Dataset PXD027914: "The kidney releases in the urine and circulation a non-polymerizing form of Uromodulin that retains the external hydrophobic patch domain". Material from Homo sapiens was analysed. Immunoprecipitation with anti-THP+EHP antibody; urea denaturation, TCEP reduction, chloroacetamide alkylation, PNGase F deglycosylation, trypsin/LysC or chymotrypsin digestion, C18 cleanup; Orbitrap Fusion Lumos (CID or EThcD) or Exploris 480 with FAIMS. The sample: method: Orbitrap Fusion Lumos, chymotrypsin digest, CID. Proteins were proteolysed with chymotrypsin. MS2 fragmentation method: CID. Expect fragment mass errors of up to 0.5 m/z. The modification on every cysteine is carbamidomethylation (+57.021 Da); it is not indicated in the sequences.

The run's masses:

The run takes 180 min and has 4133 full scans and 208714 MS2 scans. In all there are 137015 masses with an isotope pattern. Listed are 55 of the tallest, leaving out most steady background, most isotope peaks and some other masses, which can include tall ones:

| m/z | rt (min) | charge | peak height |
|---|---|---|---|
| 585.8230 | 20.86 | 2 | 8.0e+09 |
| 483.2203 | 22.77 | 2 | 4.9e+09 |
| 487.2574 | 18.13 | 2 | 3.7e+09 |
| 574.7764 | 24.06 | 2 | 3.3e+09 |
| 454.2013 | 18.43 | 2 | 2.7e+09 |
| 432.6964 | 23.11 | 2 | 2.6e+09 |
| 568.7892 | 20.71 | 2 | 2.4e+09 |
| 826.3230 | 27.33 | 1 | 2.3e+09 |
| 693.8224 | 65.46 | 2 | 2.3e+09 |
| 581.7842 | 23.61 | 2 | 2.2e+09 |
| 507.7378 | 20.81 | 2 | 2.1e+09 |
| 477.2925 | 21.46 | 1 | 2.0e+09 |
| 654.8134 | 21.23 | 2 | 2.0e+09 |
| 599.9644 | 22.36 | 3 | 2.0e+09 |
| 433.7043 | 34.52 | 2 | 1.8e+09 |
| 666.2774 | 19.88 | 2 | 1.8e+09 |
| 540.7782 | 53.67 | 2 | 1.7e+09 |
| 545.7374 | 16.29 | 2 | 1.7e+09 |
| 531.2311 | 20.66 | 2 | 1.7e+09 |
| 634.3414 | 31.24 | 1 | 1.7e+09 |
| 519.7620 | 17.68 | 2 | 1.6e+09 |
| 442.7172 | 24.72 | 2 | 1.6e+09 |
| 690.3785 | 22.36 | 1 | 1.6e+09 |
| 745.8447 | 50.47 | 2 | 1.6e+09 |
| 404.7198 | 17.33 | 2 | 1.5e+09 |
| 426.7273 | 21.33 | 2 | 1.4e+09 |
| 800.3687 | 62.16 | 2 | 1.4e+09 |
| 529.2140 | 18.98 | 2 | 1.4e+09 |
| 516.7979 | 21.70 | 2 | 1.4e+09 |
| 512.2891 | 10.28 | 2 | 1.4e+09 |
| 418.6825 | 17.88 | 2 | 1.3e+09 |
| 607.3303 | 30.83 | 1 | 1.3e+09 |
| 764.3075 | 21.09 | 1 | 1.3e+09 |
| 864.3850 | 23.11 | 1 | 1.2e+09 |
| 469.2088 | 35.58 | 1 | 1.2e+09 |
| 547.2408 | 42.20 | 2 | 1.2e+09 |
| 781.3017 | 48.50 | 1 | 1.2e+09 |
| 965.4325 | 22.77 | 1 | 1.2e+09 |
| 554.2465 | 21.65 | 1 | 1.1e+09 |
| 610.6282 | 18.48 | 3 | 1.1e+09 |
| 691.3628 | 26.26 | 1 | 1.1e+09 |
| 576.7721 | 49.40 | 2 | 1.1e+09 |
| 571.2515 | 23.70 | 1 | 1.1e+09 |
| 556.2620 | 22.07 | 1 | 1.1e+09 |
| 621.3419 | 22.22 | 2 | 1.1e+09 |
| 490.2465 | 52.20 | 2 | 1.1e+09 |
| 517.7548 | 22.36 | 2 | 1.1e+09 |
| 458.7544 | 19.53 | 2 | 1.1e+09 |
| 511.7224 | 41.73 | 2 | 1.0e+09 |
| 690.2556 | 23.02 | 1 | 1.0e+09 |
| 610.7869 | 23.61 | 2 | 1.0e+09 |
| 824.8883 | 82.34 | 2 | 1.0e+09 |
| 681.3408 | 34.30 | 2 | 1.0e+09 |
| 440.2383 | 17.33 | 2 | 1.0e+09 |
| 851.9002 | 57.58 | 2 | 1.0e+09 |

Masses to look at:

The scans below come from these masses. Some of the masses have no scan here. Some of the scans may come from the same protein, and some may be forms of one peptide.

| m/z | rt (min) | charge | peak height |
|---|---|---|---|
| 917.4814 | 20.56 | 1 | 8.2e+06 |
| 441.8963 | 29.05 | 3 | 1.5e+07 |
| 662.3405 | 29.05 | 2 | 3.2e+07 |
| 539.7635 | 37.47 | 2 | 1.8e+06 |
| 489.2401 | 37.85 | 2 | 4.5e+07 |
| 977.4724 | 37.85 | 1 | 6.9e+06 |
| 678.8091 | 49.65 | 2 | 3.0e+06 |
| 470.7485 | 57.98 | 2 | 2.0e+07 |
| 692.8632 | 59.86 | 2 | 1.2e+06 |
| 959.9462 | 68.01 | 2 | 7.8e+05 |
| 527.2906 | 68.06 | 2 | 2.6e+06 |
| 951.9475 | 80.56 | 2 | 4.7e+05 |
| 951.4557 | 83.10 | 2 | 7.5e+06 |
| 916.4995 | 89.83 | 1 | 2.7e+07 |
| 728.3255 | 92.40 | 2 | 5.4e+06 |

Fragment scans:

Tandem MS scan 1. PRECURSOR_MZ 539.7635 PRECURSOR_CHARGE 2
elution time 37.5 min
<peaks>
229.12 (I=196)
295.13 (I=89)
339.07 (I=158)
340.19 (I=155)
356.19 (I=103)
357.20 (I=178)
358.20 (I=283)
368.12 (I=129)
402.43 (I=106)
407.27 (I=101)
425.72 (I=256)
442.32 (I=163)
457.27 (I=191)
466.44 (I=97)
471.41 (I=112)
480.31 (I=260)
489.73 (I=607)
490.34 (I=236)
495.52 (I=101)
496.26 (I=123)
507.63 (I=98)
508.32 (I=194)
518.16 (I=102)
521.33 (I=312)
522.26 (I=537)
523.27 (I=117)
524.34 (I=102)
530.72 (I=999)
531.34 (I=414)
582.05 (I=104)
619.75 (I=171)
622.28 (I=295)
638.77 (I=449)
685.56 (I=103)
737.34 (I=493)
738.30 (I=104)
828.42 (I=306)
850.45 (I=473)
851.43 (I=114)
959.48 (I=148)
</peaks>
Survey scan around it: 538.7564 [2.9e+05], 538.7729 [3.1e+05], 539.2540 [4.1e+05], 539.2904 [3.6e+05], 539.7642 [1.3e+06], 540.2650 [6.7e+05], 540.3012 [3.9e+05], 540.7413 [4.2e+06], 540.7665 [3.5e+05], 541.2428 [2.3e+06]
Putative peptide: LDIDNTRMT [near certain]
Source protein: Keratin, type I cytoskeletal 9 (KRT9, P35527) (or a close relative), a common contaminant
Peak labels:
m/z 530.72: p-H2O++
m/z 737.34: y6+
m/z 850.45: y7+
m/z 828.42: b7+
m/z 622.28: y5+
m/z 480.31: b8++
m/z 425.72: y7++
m/z 229.12: b2+
m/z 508.32: y4+
m/z 457.27: b4+
m/z 959.48: b8+
m/z 851.43: y7+ 13C
m/z 738.30: y6+ 13C
m/z 407.27: y3+

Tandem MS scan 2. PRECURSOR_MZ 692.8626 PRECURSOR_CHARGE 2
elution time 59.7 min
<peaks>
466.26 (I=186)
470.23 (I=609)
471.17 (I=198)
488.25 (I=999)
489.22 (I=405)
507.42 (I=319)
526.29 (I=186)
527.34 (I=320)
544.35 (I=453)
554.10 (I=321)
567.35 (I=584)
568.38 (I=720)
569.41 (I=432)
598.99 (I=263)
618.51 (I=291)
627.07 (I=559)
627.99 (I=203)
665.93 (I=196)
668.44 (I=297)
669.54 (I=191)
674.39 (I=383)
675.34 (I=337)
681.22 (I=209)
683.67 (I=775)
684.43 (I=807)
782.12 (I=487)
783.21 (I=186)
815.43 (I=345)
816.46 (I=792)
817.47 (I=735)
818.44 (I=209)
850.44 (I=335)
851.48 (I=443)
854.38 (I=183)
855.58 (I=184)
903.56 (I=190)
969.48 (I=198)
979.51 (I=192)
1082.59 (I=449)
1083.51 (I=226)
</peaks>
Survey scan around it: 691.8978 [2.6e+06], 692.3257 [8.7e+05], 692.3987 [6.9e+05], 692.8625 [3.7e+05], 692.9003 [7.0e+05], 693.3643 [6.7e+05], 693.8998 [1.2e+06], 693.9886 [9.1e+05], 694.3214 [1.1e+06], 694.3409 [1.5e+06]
Putative peptide: NLRQGVDADINGL [near certain]
Source protein: Keratin, type I cytoskeletal 9 (KRT9, P35527) (or a close relative), a common contaminant
Peak labels:
m/z 816.46: y8+
m/z 683.67: p-H2O++
m/z 1082.59: b10+
m/z 668.44: b6+
m/z 598.99: b11++
m/z 1083.51: b10+ 13C
m/z 969.48: b9+
m/z 854.38: b8+

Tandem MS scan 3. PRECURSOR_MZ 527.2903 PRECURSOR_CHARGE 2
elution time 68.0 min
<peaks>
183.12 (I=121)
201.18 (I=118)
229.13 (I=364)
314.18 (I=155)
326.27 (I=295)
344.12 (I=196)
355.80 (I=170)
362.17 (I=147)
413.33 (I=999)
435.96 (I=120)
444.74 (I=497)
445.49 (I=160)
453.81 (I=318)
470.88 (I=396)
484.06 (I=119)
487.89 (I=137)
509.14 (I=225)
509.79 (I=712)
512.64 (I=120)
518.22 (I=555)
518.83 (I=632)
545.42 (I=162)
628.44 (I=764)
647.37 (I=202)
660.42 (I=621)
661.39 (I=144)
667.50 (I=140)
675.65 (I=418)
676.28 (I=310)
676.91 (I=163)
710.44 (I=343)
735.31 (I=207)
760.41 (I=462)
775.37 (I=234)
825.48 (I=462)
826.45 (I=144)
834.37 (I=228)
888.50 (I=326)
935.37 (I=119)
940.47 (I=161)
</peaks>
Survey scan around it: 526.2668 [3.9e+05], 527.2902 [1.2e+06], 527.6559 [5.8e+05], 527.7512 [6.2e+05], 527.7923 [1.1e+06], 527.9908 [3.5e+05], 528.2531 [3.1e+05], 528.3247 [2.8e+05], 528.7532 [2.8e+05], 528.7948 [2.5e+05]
Putative peptide: LDDFRIKF [near certain]
Source protein: Keratin, type I cytoskeletal 9 (KRT9, P35527) (or a close relative), a common contaminant
Peak labels:
m/z 413.33: y6++
m/z 518.22: p-H2O++
m/z 444.74: b7++
m/z 825.48: y6+
m/z 760.41: b6+
m/z 470.88: y7++
m/z 229.13: b2+
m/z 710.44: y5+
m/z 888.50: b7+
m/z 326.27: b3-H2O+
m/z 647.37: b5+
m/z 344.12: b3+
m/z 355.80: y5++
m/z 940.47: y7+
m/z 826.45: y6+ 13C
m/z 201.18: a2+

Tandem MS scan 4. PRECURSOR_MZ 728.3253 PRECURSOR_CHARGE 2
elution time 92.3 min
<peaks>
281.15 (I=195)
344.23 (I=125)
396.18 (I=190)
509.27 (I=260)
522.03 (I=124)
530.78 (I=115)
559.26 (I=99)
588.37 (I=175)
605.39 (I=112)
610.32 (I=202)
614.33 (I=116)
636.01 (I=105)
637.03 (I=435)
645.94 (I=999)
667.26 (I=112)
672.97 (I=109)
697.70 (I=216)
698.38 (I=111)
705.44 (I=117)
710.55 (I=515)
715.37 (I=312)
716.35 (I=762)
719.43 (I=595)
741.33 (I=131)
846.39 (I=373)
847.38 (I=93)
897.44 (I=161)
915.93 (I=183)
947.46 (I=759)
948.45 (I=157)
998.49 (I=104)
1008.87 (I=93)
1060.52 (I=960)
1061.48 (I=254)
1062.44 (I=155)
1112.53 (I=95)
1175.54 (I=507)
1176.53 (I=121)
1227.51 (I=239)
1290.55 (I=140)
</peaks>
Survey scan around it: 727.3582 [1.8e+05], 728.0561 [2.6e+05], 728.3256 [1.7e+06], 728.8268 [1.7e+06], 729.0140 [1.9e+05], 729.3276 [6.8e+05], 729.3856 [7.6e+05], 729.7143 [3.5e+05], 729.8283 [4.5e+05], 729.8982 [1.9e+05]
Putative peptide: DIDNTRMTLDDF [near certain]
Source protein: Keratin, type I cytoskeletal 9 (KRT9, P35527) (or a close relative), a common contaminant
Peak labels:
m/z 645.94: b11++
m/z 1060.52: b9+
m/z 947.46: b8+
m/z 719.43: p-H2O++
m/z 1175.54: b10+
m/z 846.39: b7+
m/z 715.37: b6+
m/z 509.27: y4+
m/z 1061.48: b9+ 13C
m/z 1227.51: y10+
m/z 610.32: y5+
m/z 281.15: y2+
m/z 396.18: y3+
m/z 588.37: b10++
m/z 897.44: y7+
m/z 948.45: b8+ 13C
m/z 1290.55: b11+
m/z 741.33: y6+
m/z 344.23: b3+
m/z 1176.53: b10+ 13C
m/z 614.33: y10++
m/z 530.78: b9++
m/z 605.39: y10-H2O++
m/z 698.38: b6-NH3+
m/z 998.49: y8+
m/z 559.26: b5+
m/z 1112.53: y9+
m/z 847.38: b7+ 13C

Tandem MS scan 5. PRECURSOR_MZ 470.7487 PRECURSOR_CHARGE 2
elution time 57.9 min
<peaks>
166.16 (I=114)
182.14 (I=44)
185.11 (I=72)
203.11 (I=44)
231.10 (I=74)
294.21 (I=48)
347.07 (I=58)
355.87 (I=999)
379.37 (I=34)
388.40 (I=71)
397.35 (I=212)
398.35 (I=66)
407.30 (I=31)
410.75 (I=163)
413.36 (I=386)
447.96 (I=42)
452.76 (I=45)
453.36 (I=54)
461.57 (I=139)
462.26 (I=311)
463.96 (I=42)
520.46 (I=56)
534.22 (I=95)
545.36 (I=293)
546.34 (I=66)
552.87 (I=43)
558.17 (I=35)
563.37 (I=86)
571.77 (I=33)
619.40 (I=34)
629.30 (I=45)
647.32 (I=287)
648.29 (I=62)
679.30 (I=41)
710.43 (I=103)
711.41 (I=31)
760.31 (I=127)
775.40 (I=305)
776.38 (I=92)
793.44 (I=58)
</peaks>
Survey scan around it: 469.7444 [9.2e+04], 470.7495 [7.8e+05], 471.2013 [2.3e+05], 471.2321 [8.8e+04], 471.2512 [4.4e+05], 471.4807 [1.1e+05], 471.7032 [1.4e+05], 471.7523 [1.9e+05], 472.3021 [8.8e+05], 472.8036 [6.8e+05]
Putative peptide: DDFRIKF [toss-up]; alternatively DDFRLKF [toss-up]
Source protein: Keratin, type I cytoskeletal 9 (KRT9, P35527) (or a close relative), a common contaminant
Peak labels (first sequence):
m/z 355.87: y5++
m/z 413.36: y6++
m/z 775.40: b6+
m/z 545.36: y4-H2O+
m/z 647.32: b5+
m/z 461.57: p-H2O++
m/z 166.16: y1+
m/z 710.43: y5+
m/z 534.22: b4+
m/z 776.38: b6+ 13C
m/z 563.37: y4+
m/z 231.10: b2+
m/z 648.29: b5+ 13C
m/z 294.21: y2+
m/z 629.30: b5-H2O+
m/z 203.11: a2+
m/z 619.40: a5+
m/z 407.30: y3+
m/z 711.41: y5+ 13C

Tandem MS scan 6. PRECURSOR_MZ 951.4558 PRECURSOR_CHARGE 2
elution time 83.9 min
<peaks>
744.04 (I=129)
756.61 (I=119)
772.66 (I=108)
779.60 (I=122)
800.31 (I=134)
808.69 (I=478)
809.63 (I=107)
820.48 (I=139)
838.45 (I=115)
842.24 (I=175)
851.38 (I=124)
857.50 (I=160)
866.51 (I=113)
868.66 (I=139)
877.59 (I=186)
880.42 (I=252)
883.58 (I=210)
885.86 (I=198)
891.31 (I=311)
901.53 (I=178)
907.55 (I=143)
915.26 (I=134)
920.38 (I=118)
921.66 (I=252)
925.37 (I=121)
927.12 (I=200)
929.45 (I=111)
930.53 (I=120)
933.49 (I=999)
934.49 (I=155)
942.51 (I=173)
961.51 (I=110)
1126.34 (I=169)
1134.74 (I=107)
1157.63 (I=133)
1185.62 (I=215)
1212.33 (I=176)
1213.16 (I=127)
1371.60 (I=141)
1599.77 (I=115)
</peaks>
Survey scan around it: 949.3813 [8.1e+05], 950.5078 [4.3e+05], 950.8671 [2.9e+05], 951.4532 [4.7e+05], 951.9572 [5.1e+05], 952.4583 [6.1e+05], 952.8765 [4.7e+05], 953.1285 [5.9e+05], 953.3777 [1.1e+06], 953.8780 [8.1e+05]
Compared with scan 2, the neutral mass is about 517.19 Da heavier. Moved by the same mass: scan 2's b6+ to 1185.62 (b10+ here), b8+ to 1371.60 (b12+ here), b10+ to 1599.77 (b14+ here).
Putative peptide: EMEQNLRQGVDADINGL [near certain]
Source protein: Keratin, type I cytoskeletal 9 (KRT9, P35527) (or a close relative), a common contaminant
Peak labels:
m/z 1185.62: b10+
m/z 883.58: b7-H2O+
m/z 901.53: b7+
m/z 942.51: p-H2O++
m/z 1371.60: b12+
m/z 1157.63: y11+
m/z 744.04: b13++
m/z 1599.77: b14+

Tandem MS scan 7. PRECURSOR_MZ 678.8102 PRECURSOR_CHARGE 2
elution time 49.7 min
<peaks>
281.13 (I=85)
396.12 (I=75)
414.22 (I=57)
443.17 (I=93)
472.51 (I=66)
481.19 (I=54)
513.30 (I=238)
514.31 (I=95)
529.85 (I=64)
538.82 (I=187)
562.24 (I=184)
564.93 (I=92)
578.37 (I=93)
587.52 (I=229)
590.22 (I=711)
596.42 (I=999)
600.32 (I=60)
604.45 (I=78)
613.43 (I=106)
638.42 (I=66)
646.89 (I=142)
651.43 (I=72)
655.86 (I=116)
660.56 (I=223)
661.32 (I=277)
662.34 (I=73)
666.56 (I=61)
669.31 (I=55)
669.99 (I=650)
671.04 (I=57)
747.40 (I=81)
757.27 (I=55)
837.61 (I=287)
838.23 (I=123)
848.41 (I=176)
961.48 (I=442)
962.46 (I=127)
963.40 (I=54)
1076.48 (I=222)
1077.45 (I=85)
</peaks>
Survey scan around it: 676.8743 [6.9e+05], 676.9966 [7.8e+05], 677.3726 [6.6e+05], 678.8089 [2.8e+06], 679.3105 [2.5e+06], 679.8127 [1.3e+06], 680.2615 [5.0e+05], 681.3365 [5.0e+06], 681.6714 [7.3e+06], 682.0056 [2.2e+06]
Relative to scan 4, the neutral mass is about 99.03 Da lighter. The peaks in common include scan 4's y2+ and y3+. Shifted by that mass, divided by the ion's charge: scan 4's b7+ to 747.40 (b6+ here), b8+ to 848.41 (b7+ here), b9+ to 961.48 (b8+ here), b10+ to 1076.48 (b9+ here), b10++ to 538.82 (b9++ here).
Putative peptide: IDNTRM(+15.99)TLDDF [near certain]
Source protein: Keratin, type I cytoskeletal 9 (KRT9, P35527) (or a close relative), a common contaminant
Peak labels:
m/z 596.42: b10++
m/z 669.99: p-H2O++
m/z 961.48: b8+
m/z 1076.48: b9+
m/z 538.82: b9++
m/z 848.41: b7+
m/z 962.46: b8+ 13C
m/z 613.43: y10-H2O++
m/z 564.93: y9++
m/z 281.13: y2+
m/z 1077.45: b9+ 13C
m/z 747.40: b6+
m/z 396.12: y3+
m/z 600.32: b5+
m/z 757.27: y6+

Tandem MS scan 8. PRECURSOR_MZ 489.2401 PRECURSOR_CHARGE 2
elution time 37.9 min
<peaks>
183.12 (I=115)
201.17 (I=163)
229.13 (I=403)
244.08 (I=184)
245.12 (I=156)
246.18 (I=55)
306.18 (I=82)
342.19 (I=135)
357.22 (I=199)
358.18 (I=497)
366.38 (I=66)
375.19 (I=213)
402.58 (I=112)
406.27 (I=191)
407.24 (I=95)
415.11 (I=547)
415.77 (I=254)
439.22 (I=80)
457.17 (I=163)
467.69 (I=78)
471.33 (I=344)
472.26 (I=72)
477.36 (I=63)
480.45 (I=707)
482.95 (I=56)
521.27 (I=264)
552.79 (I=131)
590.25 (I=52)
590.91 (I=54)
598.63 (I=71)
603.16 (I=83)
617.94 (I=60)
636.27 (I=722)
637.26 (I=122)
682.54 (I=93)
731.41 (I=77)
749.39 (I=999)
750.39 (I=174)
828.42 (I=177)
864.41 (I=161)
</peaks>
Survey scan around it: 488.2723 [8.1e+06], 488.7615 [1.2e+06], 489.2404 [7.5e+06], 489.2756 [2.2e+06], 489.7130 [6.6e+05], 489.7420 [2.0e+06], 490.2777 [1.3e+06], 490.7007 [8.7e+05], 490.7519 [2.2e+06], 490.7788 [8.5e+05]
Against scan 1, this peptide measures about 101.05 Da lighter. Recurring here: that scan's b2+, b4+ and b7+. Shifted by that mass: scan 1's y3+ to 306.18 (y2+ here), y4+ to 407.24 (y3+ here), y5+ to 521.27 (y4+ here), y6+ to 636.27 (y5+ here), y7+ to 749.39 (y6+ here).
Putative peptide: LDIDNTRM [near certain]
Source protein: Keratin, type I cytoskeletal 9 (KRT9, P35527) (or a close relative), a common contaminant
Peak labels:
m/z 749.39: y6+
m/z 636.27: y5+
m/z 480.45: p-H2O++
m/z 229.13: b2+
m/z 521.27: y4+
m/z 375.19: y6++
m/z 828.42: b7+
m/z 750.39: y6+ 13C
m/z 457.17: b4+
m/z 201.17: a2+
m/z 864.41: y7+
m/z 342.19: b3+
m/z 637.26: y5+ 13C
m/z 407.24: y3+
m/z 306.18: y2+
m/z 439.22: b4-H2O+
m/z 731.41: y6-H2O+
m/z 366.38: y6-H2O++

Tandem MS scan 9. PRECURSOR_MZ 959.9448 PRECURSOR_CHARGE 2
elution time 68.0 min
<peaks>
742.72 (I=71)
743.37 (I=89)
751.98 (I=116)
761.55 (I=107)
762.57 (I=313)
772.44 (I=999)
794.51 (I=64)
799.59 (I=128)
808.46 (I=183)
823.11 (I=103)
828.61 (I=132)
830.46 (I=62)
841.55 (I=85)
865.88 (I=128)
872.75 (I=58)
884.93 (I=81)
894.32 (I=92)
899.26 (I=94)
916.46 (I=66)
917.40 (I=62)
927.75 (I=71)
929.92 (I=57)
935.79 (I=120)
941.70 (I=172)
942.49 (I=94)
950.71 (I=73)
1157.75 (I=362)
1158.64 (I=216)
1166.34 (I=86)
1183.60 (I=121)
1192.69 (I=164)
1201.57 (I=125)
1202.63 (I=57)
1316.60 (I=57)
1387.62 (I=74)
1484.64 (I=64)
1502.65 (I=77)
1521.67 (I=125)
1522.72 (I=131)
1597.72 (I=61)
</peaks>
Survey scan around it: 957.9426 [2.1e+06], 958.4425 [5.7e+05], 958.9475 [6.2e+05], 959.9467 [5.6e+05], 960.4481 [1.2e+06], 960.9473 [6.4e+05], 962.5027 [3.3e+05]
Putative peptide: EM(+15.99)EQNLRQGVDADIN(+0.98)GL [near certain]
Source protein: Keratin, type I cytoskeletal 9 (KRT9, P35527) (or a close relative), a common contaminant
Peak labels:
m/z 808.46: b14++
m/z 1201.57: b10+
m/z 1183.60: b10-H2O+
m/z 751.98: b13++
m/z 761.55: b6+
m/z 899.26: b7-H2O+
m/z 743.37: b6-H2O+
m/z 1502.65: b13+
m/z 1387.62: b12+
m/z 1484.64: b13-H2O+
m/z 1597.72: b14-H2O+
m/z 1316.60: b11+
m/z 1202.63: b10+ 13C

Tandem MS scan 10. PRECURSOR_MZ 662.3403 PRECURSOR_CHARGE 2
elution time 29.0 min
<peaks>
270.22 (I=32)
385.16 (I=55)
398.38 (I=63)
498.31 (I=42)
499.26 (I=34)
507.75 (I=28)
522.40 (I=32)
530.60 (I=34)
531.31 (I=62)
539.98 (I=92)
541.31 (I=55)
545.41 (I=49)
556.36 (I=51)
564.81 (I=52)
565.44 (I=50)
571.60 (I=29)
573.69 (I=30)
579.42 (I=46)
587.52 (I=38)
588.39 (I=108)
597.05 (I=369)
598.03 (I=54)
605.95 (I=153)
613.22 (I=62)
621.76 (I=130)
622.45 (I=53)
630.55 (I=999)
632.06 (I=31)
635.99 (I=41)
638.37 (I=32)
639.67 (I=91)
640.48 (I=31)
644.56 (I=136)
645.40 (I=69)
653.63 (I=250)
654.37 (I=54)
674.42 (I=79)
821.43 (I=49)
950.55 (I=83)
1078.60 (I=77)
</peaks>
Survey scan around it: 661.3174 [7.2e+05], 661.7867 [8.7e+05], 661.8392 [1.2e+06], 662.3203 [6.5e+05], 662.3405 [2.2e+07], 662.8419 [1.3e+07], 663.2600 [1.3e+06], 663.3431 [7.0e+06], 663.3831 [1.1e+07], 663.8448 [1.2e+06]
Putative peptide: RIKFEM(+15.99)EQNL [near certain]
Source protein: Keratin, type I cytoskeletal 9 (KRT9, P35527) (or a close relative), a common contaminant
Peak labels:
m/z 597.05: b9++
m/z 653.63: p-H2O++
m/z 539.98: b8++
m/z 950.55: b7+
m/z 674.42: b5+
m/z 1078.60: b8+
m/z 398.38: b3+
m/z 545.41: b4+
m/z 821.43: b6+
m/z 270.22: b2+

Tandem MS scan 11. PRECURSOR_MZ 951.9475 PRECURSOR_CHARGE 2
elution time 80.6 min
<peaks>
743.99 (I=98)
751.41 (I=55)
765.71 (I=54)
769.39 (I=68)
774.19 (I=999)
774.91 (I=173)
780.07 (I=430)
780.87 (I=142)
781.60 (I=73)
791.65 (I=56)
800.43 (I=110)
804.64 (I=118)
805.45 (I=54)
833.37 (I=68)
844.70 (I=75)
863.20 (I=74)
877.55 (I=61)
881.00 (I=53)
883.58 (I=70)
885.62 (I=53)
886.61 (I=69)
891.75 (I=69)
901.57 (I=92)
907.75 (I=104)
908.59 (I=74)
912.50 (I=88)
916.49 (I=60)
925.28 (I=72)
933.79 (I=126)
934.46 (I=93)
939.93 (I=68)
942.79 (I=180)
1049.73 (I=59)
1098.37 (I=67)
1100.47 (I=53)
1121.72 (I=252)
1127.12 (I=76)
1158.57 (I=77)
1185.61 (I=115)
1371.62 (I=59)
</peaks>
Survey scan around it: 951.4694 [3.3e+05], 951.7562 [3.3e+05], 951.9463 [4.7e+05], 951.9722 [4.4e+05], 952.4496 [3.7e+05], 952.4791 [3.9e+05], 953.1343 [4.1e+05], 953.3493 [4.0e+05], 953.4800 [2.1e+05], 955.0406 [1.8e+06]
Relative to scan 6, the neutral mass is about 0.98 Da heavier. Recurring here: that scan's b7+, b10+, b12+ and b13++.
Putative peptide: EMEQNLRQGVDADIN(+0.98)GL [very likely]
Source protein: Keratin, type I cytoskeletal 9 (KRT9, P35527) (or a close relative), a common contaminant
Peak labels:
m/z 942.79: p-H2O++
m/z 1185.61: b10+
m/z 800.43: y8-NH3+ or b14++
m/z 743.99: b13++
m/z 901.57: b7+
m/z 1158.57: y11+
m/z 883.58: b7-H2O+
m/z 1371.62: b12+

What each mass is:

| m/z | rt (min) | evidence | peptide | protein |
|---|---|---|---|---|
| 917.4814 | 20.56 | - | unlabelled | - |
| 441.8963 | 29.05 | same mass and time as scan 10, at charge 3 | RIKFEM(+15.99)EQNL | KRT9 (or a close relative), a contaminant |
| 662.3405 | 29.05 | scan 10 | RIKFEM(+15.99)EQNL | KRT9 (or a close relative), a contaminant |
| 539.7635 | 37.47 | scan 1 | LDIDNTRMT | KRT9 (or a close relative), a contaminant |
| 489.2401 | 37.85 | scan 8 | LDIDNTRM | KRT9 (or a close relative), a contaminant |
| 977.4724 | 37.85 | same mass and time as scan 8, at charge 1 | LDIDNTRM | KRT9 (or a close relative), a contaminant |
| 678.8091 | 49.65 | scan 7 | IDNTRM(+15.99)TLDDF | KRT9 (or a close relative), a contaminant |
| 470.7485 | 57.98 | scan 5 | DDFRIKF (I or L uncertain) | KRT9 (or a close relative), a contaminant |
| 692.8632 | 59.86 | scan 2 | NLRQGVDADINGL | KRT9 (or a close relative), a contaminant |
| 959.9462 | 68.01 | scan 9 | EM(+15.99)EQNLRQGVDADIN(+0.98)GL | KRT9 (or a close relative), a contaminant |
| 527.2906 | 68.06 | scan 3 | LDDFRIKF | KRT9 (or a close relative), a contaminant |
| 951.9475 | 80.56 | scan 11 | EMEQNLRQGVDADIN(+0.98)GL | KRT9 (or a close relative), a contaminant |
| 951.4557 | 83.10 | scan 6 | EMEQNLRQGVDADINGL | KRT9 (or a close relative), a contaminant |
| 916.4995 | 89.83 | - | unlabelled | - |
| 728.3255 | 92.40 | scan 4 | DIDNTRMTLDDF | KRT9 (or a close relative), a contaminant |

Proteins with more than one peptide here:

- Scans 1, 2, 3, 4, 5, 6, 7, 8, 9, 10 and 11: 9 peptides of Keratin, type I cytoskeletal 9 (KRT9, P35527), a common contaminant. These scans cover residues 227-260 of its 623 residues. 1 of the peptides could also come from a close relative.